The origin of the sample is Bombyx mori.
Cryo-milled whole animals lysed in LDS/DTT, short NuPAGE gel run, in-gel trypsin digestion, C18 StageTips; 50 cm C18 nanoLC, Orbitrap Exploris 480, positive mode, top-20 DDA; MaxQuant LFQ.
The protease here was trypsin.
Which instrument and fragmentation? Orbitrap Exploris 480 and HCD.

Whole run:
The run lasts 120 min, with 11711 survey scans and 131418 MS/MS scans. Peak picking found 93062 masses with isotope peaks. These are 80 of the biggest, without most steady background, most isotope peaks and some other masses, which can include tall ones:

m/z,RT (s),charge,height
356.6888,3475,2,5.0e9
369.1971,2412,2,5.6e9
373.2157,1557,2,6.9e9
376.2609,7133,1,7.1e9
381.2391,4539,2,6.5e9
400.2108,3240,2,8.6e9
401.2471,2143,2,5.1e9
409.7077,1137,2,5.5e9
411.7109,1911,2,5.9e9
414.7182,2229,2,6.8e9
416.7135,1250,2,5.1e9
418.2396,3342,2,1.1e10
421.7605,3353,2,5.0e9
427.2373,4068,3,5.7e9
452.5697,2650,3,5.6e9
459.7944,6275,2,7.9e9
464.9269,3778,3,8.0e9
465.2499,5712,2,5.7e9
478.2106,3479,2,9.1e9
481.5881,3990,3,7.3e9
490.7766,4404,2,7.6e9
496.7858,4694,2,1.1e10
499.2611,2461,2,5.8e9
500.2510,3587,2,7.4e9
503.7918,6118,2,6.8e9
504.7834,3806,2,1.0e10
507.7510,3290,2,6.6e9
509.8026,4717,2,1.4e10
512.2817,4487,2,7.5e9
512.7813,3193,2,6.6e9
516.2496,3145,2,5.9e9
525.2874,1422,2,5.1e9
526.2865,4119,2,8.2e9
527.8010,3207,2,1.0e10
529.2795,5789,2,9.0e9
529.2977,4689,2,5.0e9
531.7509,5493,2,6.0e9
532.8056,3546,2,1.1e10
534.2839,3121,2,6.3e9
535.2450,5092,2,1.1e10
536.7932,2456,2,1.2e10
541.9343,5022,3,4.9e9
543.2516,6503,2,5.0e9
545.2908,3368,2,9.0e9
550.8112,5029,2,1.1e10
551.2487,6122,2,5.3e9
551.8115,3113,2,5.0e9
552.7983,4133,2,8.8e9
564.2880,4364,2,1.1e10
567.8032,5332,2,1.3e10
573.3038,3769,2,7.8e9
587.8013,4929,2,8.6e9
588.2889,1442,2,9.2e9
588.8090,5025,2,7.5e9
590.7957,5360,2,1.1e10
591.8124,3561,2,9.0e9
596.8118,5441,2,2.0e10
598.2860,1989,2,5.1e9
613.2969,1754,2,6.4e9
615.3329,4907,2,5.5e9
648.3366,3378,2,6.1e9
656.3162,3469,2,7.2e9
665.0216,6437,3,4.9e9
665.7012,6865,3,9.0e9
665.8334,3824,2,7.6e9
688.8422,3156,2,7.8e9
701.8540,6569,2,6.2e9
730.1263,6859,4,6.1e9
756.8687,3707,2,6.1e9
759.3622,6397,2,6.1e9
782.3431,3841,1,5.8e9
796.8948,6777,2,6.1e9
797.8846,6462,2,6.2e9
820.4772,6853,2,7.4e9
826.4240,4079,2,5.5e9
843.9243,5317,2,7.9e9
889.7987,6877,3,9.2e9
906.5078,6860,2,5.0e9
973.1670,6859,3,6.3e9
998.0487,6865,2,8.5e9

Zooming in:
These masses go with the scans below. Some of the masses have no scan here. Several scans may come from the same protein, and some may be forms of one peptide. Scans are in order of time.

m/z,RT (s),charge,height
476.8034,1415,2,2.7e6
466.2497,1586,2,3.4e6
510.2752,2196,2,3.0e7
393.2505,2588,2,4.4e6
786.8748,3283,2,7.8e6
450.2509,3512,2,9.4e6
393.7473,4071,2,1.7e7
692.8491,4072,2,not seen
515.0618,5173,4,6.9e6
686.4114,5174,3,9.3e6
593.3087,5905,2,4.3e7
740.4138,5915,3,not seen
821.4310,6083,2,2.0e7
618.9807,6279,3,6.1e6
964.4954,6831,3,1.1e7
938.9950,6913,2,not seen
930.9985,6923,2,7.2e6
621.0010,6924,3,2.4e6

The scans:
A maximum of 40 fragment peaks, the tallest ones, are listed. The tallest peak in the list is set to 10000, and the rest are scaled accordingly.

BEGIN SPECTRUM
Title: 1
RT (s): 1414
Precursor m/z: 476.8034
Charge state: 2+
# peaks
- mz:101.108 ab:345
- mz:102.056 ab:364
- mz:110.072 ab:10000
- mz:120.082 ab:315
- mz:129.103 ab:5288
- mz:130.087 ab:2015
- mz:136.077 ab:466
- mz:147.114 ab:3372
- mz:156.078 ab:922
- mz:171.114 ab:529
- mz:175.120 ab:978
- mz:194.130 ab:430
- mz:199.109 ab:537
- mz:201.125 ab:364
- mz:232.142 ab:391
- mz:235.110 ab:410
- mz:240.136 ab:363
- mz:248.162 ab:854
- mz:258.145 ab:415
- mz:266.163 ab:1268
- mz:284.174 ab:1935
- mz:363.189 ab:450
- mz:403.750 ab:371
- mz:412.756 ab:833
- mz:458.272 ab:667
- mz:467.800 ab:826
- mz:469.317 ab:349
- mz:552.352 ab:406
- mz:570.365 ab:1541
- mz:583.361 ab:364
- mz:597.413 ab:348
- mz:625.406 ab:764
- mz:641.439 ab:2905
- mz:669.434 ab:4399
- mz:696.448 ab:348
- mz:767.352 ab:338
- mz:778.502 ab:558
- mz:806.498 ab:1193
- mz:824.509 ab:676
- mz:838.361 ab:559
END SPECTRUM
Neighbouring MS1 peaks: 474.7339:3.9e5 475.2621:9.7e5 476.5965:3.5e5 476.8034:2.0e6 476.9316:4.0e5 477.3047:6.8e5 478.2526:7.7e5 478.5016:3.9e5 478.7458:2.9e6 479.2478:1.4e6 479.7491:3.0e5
Ion assignments: y1+ 147.11; y2+ 284.17; y7+ 824.51; y7++ 412.76; b5+ 570.37; b6+ 669.43; b7+ 806.50; b7++ 403.75; y1-H2O+ 129.10; y1-NH3+ 130.09; y2-H2O+ 266.16; b5-H2O+ 552.35; a1+ 101.11; a6+ 641.44; a7+ 778.50; parent-H2O++ 467.80; internal AV 171.11; internal VT 201.13; H immonium 110.07
Top candidate: KK(+42.01)VTAVHK
ID confidence: 20%
Next best: (+42.01)-KKVTAVHK (prob. 10%)

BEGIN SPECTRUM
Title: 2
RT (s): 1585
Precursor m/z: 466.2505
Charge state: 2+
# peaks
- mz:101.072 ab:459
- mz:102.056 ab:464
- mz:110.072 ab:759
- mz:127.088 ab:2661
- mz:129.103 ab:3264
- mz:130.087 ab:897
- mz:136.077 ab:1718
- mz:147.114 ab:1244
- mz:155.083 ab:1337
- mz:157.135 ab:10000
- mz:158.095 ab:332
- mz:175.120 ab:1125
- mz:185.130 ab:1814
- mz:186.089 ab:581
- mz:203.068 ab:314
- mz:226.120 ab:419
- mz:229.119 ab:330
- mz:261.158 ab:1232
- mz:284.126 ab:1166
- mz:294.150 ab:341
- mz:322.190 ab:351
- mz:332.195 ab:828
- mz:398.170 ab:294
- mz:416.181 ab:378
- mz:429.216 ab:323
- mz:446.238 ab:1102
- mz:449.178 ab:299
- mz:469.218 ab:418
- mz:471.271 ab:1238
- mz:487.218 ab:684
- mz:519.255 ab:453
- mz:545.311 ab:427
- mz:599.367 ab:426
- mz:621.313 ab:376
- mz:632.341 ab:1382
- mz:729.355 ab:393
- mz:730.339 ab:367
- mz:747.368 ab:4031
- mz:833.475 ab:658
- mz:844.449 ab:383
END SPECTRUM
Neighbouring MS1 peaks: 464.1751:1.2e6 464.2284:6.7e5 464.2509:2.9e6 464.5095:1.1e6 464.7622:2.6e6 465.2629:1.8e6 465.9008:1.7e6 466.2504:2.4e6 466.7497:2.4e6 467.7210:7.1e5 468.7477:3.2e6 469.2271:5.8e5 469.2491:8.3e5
Ion assignments: y1+ 147.11; y2+ 261.16; y3+ 332.20; y4+ 446.24; y5+ 545.31; y6+ 632.34; y7+ 747.37; b2+ 185.13; y1-H2O+ 129.10; y1-NH3+ 130.09; y4-NH3+ 429.22; y7-H2O+ 729.36; y7-NH3+ 730.34; a2+ 157.14; internal NA-CO 158.10; internal NA 186.09; internal DS 203.07; internal ID 229.12; internal DSVN 416.18
Top candidate: AIDSVNANK
ID confidence: 99%
Next best: -

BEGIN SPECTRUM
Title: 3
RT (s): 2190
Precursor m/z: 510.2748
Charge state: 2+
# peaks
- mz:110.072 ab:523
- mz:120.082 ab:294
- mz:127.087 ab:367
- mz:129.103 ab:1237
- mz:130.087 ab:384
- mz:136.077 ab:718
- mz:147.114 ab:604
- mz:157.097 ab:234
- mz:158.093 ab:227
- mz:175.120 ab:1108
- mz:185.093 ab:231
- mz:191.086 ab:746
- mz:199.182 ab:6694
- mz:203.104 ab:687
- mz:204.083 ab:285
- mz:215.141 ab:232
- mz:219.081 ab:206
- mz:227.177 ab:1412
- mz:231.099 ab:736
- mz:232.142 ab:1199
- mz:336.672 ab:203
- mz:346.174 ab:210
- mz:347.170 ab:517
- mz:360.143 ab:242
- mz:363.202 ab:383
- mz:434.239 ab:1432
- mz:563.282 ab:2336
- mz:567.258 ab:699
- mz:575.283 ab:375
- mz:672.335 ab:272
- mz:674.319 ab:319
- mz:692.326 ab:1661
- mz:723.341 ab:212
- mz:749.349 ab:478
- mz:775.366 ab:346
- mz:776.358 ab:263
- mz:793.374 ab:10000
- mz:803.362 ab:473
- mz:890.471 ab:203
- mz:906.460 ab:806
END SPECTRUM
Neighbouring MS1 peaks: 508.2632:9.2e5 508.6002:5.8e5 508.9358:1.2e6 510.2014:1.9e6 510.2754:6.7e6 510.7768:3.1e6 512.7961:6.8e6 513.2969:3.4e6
Ion assignments: y1+ 175.12; y3+ 363.20; y4+ 434.24; y5+ 563.28; y6+ 692.33; y7+ 793.37; y8+ 906.46; b2+ 227.18; y1-NH3+ 158.09; y3-NH3+ 346.17; y6-H2O+ 674.32; y7-H2O+ 775.37; a2+ 199.18; internal TE-CO 203.10; internal IT 215.14; internal TE 231.10; internal TEE 360.14
Top candidate: LITEEASTR
ID confidence: 99%
Next best: -

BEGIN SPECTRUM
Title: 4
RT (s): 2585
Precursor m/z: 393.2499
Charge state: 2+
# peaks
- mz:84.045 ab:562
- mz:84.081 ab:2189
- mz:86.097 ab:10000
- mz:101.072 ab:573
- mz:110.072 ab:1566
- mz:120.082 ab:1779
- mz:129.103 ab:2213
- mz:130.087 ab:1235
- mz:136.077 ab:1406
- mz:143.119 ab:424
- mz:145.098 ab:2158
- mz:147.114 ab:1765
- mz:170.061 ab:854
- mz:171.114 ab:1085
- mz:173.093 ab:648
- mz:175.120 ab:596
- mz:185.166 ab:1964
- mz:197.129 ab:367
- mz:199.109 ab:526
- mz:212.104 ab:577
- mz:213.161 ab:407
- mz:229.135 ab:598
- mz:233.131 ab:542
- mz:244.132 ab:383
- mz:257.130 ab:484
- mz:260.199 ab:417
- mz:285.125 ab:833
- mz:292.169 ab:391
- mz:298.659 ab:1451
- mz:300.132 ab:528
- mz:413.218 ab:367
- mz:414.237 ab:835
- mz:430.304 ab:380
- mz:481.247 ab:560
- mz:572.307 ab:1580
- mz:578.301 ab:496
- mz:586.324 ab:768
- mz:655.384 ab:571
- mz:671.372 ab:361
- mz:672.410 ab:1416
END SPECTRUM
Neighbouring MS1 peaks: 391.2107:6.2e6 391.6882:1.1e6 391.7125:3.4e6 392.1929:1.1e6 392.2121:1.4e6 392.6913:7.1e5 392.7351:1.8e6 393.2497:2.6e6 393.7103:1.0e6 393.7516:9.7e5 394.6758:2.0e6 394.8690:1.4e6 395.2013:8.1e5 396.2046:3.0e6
Ion assignments: y1+ 147.11; y2+ 260.20; y4+ 430.30; y6+ 672.41; b4+ 413.22; y1-H2O+ 129.10; y1-NH3+ 130.09; y6-NH3+ 655.38; internal NQG 300.13; Q-NH3 immonium 84.05; K-NH3 immonium 84.08; L/I immonium 86.10; Q immonium 101.07
Top candidate: INQGLIK
ID confidence: 85%
Next best: -

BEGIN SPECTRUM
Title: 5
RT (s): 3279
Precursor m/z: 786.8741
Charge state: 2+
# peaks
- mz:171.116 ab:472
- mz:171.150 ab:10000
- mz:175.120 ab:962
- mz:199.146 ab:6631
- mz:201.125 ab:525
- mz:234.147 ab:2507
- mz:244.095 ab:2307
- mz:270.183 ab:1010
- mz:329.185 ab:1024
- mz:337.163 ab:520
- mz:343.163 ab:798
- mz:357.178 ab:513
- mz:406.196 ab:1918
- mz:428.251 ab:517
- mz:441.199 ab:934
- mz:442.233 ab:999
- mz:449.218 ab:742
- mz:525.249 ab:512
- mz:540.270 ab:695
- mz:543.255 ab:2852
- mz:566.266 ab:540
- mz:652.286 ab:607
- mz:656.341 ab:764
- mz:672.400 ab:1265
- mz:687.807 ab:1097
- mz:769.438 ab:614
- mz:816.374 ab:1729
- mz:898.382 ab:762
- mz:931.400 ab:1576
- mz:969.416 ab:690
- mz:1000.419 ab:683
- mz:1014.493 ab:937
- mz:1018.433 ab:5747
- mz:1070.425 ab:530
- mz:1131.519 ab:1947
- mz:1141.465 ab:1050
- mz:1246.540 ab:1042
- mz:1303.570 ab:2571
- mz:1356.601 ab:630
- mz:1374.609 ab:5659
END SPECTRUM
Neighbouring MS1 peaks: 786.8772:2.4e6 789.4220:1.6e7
Ion assignments: y2+ 234.15; y4+ 406.20; y5+ 543.26; y6+ 656.34; y7+ 816.37; y8+ 931.40; y9+ 1018.43; y10+ 1131.52; y10++ 566.27; y11+ 1246.54; y12+ 1303.57; y12++ 652.29; y13+ 1374.61; y13++ 687.81; b2+ 199.15; b3+ 270.18; b5+ 442.23; y5-H2O+ 525.25; y9-H2O+ 1000.42; y13-H2O+ 1356.60; a2+ 171.15; internal VA 171.12; internal IS 201.13; internal AGD 244.10; internal VAGD 343.16; internal AGDI 357.18
Top candidate: VVAGDISDC(+57.02)LHGDSK
ID confidence: 75%
Next best: -

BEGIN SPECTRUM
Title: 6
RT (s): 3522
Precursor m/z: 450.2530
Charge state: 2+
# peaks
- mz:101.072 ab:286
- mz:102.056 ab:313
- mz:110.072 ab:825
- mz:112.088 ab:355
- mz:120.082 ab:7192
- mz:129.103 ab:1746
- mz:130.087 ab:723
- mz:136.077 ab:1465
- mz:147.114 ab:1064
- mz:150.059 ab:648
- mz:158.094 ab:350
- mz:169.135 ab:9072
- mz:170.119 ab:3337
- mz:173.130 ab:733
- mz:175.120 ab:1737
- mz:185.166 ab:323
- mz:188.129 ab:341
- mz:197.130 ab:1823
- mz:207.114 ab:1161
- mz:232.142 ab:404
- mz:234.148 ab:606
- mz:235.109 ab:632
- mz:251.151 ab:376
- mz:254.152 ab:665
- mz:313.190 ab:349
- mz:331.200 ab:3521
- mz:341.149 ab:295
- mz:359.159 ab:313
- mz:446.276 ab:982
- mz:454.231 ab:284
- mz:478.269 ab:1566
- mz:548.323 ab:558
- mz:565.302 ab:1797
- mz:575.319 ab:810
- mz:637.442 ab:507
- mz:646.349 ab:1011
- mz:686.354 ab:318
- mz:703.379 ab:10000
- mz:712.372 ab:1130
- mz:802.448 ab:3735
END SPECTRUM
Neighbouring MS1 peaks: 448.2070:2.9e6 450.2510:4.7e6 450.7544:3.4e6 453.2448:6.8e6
Ion assignments: y1+ 175.12; y2+ 232.14; y4+ 446.28; y5+ 575.32; y7+ 703.38; y8+ 802.45; b2+ 197.13; b3+ 254.15; b5+ 454.23; y1-NH3+ 158.09; y7-NH3+ 686.35; a2+ 169.14; internal GAET 359.16; E immonium 102.06; R-NH3 immonium 112.09
Top candidate: PVGAETLGR
ID confidence: 99%
Next best: -

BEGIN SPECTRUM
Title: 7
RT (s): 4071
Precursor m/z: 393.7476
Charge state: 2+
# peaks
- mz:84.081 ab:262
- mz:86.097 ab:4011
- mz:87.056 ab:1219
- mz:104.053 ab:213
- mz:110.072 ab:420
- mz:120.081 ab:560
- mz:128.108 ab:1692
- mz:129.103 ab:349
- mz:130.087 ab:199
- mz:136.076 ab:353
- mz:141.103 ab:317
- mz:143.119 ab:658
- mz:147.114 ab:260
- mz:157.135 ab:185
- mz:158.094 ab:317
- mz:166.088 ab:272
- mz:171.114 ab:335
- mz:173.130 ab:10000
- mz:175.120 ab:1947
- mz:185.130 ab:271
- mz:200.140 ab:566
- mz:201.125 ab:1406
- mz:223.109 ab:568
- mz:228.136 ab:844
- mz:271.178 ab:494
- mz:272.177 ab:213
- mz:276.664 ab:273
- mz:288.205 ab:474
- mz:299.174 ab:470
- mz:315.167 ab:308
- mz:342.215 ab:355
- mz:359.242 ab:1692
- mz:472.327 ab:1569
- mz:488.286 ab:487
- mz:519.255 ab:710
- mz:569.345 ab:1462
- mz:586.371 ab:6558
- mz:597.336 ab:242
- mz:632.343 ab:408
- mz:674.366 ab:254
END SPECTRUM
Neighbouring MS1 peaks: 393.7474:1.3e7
Ion assignments: y1+ 175.12; y2+ 288.21; y3+ 359.24; y4+ 472.33; y5+ 586.37; b2+ 201.13; b3+ 315.17; y1-NH3+ 158.09; y2-NH3+ 271.18; y3-NH3+ 342.22; y5-NH3+ 569.35; a2+ 173.13; internal LA-CO 157.14; internal LA 185.13; internal LN-CO 200.14; internal LN 228.14; internal NLA 299.17; L/I immonium 86.10; N immonium 87.06
Top candidate: SLNLALR
ID confidence: 80%
Next best: -

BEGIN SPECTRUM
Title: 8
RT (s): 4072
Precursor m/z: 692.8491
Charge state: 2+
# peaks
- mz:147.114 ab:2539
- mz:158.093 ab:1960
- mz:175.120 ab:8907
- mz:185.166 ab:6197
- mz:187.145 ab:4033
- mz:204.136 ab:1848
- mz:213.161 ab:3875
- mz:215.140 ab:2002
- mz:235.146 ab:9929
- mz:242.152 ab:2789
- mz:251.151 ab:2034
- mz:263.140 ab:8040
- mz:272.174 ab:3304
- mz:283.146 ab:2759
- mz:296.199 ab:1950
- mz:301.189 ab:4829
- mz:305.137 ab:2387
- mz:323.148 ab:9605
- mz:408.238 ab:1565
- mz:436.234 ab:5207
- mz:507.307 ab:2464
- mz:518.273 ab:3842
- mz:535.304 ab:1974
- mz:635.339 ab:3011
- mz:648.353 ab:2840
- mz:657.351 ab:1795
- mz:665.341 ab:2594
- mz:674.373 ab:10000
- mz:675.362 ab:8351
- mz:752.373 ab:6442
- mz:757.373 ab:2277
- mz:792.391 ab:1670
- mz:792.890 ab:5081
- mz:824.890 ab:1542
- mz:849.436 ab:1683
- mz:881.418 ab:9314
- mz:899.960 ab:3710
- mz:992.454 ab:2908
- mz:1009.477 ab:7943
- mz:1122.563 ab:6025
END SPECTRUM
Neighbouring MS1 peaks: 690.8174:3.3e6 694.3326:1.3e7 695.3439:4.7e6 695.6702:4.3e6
Ion assignments: y1+ 175.12; y5+ 518.27; y6+ 665.34; y7+ 752.37; y8+ 881.42; y9+ 1009.48; y10+ 1122.56; b2+ 263.14; y1-NH3+ 158.09; y9-NH3+ 992.45; a2+ 235.15
Top candidate: VYLQESFGNATR
ID confidence: 99%
Next best: -

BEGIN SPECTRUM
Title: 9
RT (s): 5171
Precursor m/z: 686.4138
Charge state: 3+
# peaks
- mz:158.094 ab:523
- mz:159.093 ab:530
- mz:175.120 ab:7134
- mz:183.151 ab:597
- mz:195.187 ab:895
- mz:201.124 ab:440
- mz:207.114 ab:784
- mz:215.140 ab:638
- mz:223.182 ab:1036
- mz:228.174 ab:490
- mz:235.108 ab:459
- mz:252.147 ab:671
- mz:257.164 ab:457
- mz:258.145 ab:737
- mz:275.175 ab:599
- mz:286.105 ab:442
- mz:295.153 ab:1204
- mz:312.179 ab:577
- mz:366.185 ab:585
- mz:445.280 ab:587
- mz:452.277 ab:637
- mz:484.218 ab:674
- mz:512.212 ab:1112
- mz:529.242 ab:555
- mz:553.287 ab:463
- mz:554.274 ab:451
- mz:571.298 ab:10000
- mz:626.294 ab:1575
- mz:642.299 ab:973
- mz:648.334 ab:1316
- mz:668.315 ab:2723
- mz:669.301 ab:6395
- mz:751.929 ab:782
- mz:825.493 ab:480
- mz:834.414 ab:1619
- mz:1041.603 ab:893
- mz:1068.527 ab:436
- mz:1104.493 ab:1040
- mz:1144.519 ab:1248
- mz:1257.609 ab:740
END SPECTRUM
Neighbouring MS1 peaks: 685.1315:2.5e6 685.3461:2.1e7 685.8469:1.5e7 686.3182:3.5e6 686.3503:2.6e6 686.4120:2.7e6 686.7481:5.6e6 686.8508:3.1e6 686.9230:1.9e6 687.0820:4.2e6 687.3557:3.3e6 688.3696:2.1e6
Ion assignments: y2+ 275.18; y4+ 445.28; y10+ 1041.60; y15++ 751.93; b2+ 228.17; b9++ 452.28; y2-H2O+ 257.16; y2-NH3+ 258.15
Top candidate: KVTLIPGHGIGPEITVAVQK
ID confidence: 90%
Next best: -

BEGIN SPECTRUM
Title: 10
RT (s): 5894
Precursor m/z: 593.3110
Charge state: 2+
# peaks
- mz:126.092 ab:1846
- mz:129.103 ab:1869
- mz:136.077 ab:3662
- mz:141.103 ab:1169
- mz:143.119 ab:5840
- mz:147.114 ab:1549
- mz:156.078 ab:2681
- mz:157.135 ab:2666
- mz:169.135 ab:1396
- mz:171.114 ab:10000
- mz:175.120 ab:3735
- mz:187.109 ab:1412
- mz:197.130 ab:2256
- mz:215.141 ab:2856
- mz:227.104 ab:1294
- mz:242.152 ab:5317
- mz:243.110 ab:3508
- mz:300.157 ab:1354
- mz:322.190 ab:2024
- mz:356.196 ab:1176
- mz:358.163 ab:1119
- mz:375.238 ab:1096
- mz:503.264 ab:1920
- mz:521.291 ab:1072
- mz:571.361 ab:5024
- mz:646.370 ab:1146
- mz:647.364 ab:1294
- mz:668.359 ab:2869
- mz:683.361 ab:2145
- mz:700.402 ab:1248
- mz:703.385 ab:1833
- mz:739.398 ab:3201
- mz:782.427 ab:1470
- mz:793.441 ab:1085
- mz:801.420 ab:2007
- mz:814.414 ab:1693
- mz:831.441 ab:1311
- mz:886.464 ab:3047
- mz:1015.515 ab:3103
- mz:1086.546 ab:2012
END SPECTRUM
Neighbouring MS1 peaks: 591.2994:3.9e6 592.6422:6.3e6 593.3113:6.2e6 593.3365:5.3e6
Ion assignments: y1+ 175.12; y4+ 521.29; y5+ 668.36; y6+ 739.40; y7+ 886.46; y8+ 1015.52; y9+ 1086.55; b2+ 171.11; b3+ 300.16; a2+ 143.12
Top candidate: VAEFAFQFAR
ID confidence: 99%
Next best: -

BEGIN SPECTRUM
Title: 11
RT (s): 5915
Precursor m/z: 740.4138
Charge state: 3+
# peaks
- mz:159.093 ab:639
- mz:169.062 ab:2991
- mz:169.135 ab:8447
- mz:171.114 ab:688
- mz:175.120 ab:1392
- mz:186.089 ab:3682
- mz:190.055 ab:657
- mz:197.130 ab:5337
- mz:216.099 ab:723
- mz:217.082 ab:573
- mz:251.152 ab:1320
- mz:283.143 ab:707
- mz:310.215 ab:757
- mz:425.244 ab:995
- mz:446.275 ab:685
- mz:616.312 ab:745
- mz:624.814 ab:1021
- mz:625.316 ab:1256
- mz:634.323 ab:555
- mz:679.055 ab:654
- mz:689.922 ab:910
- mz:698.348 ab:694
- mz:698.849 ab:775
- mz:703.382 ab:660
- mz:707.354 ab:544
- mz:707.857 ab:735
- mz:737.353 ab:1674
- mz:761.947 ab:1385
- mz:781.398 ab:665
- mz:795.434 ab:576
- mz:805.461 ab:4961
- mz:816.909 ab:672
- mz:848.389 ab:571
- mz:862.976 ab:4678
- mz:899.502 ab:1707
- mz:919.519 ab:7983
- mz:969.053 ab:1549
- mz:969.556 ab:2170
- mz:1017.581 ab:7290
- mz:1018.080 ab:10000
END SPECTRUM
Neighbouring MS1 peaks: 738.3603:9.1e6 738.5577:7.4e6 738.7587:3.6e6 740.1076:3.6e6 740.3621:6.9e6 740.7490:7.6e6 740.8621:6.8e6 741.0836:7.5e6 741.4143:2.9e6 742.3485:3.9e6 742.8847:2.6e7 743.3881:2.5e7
Compared with scan 6, this peptide measures about 1319.73 Da heavier. Recurring here: that scan's y1+, y4+ and y7+.
Ion assignments: y1+ 175.12; y4+ 446.28; y7+ 703.38; y9+ 899.50; y13++ 689.92; y15++ 761.95; y16++ 805.46; y17++ 862.98; y18++ 919.52; y19++ 969.05; y20++ 1017.58; b2+ 186.09; b3+ 283.14; b2-NH3+ 169.06; b8-NH3+ 737.35; internal PV-CO 169.14; internal LG 171.11; internal PV 197.13; internal PVL 310.22; internal PVLD 425.24; y19++ M+1 969.56; y20++ M+1 1018.08
Top candidate: GQPVLDSGSPIRIPVGAETLGR
ID confidence: 99%
Next best: -

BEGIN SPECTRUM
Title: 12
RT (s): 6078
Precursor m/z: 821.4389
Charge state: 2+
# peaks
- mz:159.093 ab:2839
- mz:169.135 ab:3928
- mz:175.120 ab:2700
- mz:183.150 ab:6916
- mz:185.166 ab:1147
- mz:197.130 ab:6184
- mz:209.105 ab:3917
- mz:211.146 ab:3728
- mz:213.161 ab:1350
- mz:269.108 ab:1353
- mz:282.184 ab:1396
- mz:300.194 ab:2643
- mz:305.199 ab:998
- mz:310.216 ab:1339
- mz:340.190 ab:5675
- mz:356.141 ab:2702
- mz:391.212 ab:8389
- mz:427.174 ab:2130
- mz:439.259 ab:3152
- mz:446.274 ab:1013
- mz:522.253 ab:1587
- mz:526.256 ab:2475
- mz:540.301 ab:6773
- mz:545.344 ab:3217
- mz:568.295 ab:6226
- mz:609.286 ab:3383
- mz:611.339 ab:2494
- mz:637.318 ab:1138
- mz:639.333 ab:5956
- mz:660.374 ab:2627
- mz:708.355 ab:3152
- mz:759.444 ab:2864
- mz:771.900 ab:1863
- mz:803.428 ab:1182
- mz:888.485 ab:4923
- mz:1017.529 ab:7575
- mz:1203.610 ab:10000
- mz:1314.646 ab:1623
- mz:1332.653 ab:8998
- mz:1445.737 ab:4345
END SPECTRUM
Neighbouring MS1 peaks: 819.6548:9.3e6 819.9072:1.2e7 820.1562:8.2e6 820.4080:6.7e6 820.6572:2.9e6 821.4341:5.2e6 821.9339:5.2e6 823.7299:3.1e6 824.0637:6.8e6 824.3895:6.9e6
Ion assignments: y1+ 175.12; y4+ 446.27; y5+ 545.34; y6+ 660.37; y7+ 759.44; y8+ 888.49; y9+ 1017.53; y10+ 1203.61; y11+ 1332.65; y12+ 1445.74; y13++ 771.90; b2+ 197.13; b3+ 310.22; b4+ 439.26; y11-H2O+ 1314.65; a2+ 169.14; internal PI-CO 183.15; internal PI 211.15; internal PIE 340.19; W immonium 159.09
Top candidate: VPIEWEEVDVTAVR
ID confidence: 90%
Next best: -

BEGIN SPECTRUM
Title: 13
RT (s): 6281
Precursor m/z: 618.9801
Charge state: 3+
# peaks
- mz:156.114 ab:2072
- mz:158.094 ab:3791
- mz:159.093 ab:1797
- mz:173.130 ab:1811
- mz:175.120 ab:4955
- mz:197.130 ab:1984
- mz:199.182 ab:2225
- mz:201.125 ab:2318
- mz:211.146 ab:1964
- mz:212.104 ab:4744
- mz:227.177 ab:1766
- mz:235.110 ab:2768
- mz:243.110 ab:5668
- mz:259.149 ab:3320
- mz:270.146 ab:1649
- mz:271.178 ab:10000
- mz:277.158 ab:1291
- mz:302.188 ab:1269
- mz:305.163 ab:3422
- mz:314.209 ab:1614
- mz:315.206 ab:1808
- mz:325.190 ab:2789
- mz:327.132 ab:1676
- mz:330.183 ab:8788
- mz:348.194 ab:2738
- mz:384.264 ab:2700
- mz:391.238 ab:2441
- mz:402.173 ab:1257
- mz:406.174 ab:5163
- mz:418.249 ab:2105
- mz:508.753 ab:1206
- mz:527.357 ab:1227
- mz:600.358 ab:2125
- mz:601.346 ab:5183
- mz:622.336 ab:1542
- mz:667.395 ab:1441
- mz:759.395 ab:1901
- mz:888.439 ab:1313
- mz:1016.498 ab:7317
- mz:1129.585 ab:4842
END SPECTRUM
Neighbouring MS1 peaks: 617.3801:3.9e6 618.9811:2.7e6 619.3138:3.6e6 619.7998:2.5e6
Ion assignments: y1+ 175.12; y5+ 622.34; y6+ 759.40; y7+ 888.44; y9+ 1016.50; y9++ 508.75; y10+ 1129.59; b3+ 402.17; y1-NH3+ 158.09; a2+ 259.15; internal PNI 325.19; internal DPN 327.13
Top candidate: (+42.01)-IMDPNIIGAEHYNVAR
ID confidence: 40%
Next best: -

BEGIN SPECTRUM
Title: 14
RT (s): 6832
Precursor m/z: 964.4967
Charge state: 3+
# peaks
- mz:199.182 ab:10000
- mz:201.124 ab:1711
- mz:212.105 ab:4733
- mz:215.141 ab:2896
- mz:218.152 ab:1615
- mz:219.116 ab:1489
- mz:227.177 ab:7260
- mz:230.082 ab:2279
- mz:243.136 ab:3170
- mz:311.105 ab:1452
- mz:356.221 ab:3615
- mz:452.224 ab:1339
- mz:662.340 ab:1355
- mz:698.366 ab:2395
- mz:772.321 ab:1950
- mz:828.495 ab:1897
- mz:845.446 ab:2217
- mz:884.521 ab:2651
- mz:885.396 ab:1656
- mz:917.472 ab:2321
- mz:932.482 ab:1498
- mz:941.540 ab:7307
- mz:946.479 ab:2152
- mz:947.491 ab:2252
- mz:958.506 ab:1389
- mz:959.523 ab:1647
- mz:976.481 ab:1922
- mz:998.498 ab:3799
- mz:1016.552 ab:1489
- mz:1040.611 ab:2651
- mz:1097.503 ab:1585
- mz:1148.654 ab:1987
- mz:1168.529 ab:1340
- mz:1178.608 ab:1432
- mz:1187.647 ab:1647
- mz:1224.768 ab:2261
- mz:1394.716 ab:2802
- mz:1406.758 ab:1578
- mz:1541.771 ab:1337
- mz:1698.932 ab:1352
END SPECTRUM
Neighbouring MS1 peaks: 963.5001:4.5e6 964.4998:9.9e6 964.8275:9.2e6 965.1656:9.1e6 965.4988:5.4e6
Ion assignments: y2+ 218.15; y8+ 884.52; y9+ 941.54; y10+ 1040.61; y11+ 1187.65; y17++ 947.49; b2+ 227.18; b9+ 998.50; b12++ 662.34; b13+ 1394.72; b14+ 1541.77; y2-NH3+ 201.12; a2+ 199.18; parent-H2O+++ 958.51; internal IE-CO 215.14; internal AF 219.12; internal IE 243.14
Top candidate: ILAGDYDHLPEVAFYM(+15.99)VGPIEEVVAK
ID confidence: 90%
Next best: -

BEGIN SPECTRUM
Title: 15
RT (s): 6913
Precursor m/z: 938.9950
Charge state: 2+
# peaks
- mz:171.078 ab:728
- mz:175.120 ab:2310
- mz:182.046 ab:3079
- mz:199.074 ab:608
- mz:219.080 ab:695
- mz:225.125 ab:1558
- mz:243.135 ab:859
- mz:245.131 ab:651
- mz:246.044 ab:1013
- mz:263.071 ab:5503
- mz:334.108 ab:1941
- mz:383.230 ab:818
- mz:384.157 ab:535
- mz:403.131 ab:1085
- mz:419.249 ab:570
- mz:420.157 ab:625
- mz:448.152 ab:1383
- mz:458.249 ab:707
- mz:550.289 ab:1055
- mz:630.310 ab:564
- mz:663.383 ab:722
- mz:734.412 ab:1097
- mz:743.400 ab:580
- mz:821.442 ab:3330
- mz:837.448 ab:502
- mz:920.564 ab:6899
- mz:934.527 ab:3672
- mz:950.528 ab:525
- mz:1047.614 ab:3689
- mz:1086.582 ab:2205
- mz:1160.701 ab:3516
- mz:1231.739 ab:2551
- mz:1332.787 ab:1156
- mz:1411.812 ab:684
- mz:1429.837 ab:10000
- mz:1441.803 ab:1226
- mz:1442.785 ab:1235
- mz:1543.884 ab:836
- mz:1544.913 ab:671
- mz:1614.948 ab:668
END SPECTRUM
Ion assignments: y1+ 175.12; y3+ 419.25; y4+ 550.29; y6+ 734.41; y7+ 821.44; y8+ 934.53; y9+ 1047.61; y10+ 1160.70; y11+ 1231.74; y12+ 1332.79; y13+ 1429.84; y14+ 1543.88; b2+ 263.07; b3+ 334.11; b4+ 448.15; y13-H2O+ 1411.81; b2-CH4SO+ 199.07; b4-CH4SO+ 384.16; a4+ 420.16; internal M(+15.99)A 219.08; internal PTAL 383.23
Top candidate: DM(+15.99)ANPTALLLSAIMMLR
ID confidence: 99%
Next best: -

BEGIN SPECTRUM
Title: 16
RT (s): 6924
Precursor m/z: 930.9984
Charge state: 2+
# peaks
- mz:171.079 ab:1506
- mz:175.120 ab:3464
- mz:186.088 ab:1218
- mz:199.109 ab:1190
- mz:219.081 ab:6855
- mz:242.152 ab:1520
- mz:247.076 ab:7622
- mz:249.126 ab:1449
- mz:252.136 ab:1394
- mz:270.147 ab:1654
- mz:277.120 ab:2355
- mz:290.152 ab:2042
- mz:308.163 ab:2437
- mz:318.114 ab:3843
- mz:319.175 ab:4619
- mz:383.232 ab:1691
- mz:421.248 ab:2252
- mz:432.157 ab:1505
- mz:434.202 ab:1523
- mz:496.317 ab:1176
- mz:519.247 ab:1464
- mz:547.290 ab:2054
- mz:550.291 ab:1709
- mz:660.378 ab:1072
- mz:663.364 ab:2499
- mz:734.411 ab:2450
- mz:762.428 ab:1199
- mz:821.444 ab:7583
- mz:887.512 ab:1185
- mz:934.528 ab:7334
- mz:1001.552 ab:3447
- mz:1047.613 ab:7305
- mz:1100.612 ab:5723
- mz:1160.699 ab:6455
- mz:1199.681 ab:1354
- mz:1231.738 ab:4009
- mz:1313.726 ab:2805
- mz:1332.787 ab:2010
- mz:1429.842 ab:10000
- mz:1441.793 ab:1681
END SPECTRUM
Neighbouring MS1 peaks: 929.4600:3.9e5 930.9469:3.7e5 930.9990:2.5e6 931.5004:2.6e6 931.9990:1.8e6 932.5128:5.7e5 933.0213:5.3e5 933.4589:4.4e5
Relative to scan 15, this peptide measures about 15.99 Da lighter. Recurring here: that scan's y6+, y7+, y8+, y9+, y10+, y11+, y12+ and y13+. Shifted by that mass: scan 15's b2+ to 247.08, b3+ to 318.11, b4+ to 432.16.
Ion assignments: y1+ 175.12; y4+ 550.29; y6+ 734.41; y7+ 821.44; y8+ 934.53; y9+ 1047.61; y10+ 1160.70; y11+ 1231.74; y12+ 1332.79; y13+ 1429.84; b2+ 247.08; b3+ 318.11; b4+ 432.16; a2+ 219.08; internal AN 186.09; internal PT 199.11; internal PTA-H2O 252.14; internal PTA 270.15; internal PTAL 383.23; internal PTALL 496.32
Top candidate: DMANPTALLLSAIMMLR
ID confidence: 99%
Next best: -

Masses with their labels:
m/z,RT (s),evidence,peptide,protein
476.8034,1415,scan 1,KK(+42.01)VTAVHK (only a guess),"Isocitrate dehydrogenase [NAD] subunit, mitochondrial (A0A8R2M4G3), if the peptide is right"
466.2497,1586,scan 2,AIDSVNANK,"Isocitrate dehydrogenase [NAD] subunit, mitochondrial (A0A8R2M4G3)"
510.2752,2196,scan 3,LITEEASTR,"Isocitrate dehydrogenase [NAD] subunit, mitochondrial (A0A8R2M4G3)"
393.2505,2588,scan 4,INQGLIK,Serine/threonine-protein phosphatase 2A activator (A0A8R2AJX9)
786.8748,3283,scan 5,VVAGDISDC(+57.02)LHGDSK (uncertain),-
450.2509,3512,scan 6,PVGAETLGR,ATP synthase subunit beta (Q1HPT1)
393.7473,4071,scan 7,SLNLALR (uncertain),"Isocitrate dehydrogenase [NAD] subunit, mitochondrial (A0A8R2M4G3), if the peptide is right"
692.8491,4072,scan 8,VYLQESFGNATR,Serine/threonine-protein phosphatase 2A activator (A0A8R2AJX9)
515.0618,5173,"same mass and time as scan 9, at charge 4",KVTLIPGHGIGPEITVAVQK,"Isocitrate dehydrogenase [NAD] subunit, mitochondrial (A0A8R2M4G3)"
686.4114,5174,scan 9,KVTLIPGHGIGPEITVAVQK,"Isocitrate dehydrogenase [NAD] subunit, mitochondrial (A0A8R2M4G3)"
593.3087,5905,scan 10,VAEFAFQFAR,"Isocitrate dehydrogenase [NAD] subunit, mitochondrial (A0A8R2M4G3)"
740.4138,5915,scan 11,GQPVLDSGSPIRIPVGAETLGR,ATP synthase subunit beta (Q1HPT1)
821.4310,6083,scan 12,VPIEWEEVDVTAVR,"Isocitrate dehydrogenase [NAD] subunit, mitochondrial (A0A8R2M4G3)"
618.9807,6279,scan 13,(+42.01)-IMDPNIIGAEHYNVAR (only a guess),"ATP synthase subunit beta (Q1HPT1), if the peptide is right"
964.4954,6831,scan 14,ILAGDYDHLPEVAFYM(+15.99)VGPIEEVVAK,ATP synthase subunit beta (Q1HPT1)
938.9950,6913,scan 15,DM(+15.99)ANPTALLLSAIMMLR,"Isocitrate dehydrogenase [NAD] subunit, mitochondrial (A0A8R2M4G3)"
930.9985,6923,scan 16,DMANPTALLLSAIMMLR,"Isocitrate dehydrogenase [NAD] subunit, mitochondrial (A0A8R2M4G3)"
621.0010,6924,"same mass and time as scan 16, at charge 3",DMANPTALLLSAIMMLR,"Isocitrate dehydrogenase [NAD] subunit, mitochondrial (A0A8R2M4G3)"

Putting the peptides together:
- Scans 2, 3, 9, 10, 12, 15 and 16: 6 peptides of Isocitrate dehydrogenase [NAD] subunit, mitochondrial (A0A8R2M4G3). These scans cover residues 64-83, 90-103, 115-123, 201-219 and 330-346 of its 393 residues. Scans 1 and 7 may belong here too.
- Scans 4 and 8: 2 peptides of Serine/threonine-protein phosphatase 2A activator (A0A8R2AJX9). These scans cover residues 140-151 and 291-297 of its 328 residues.
- Scans 6, 11 and 14: 3 peptides of ATP synthase subunit beta (Q1HPT1). These scans cover residues 111-132 and 483-508 of its 516 residues. Scan 13 may belong here too.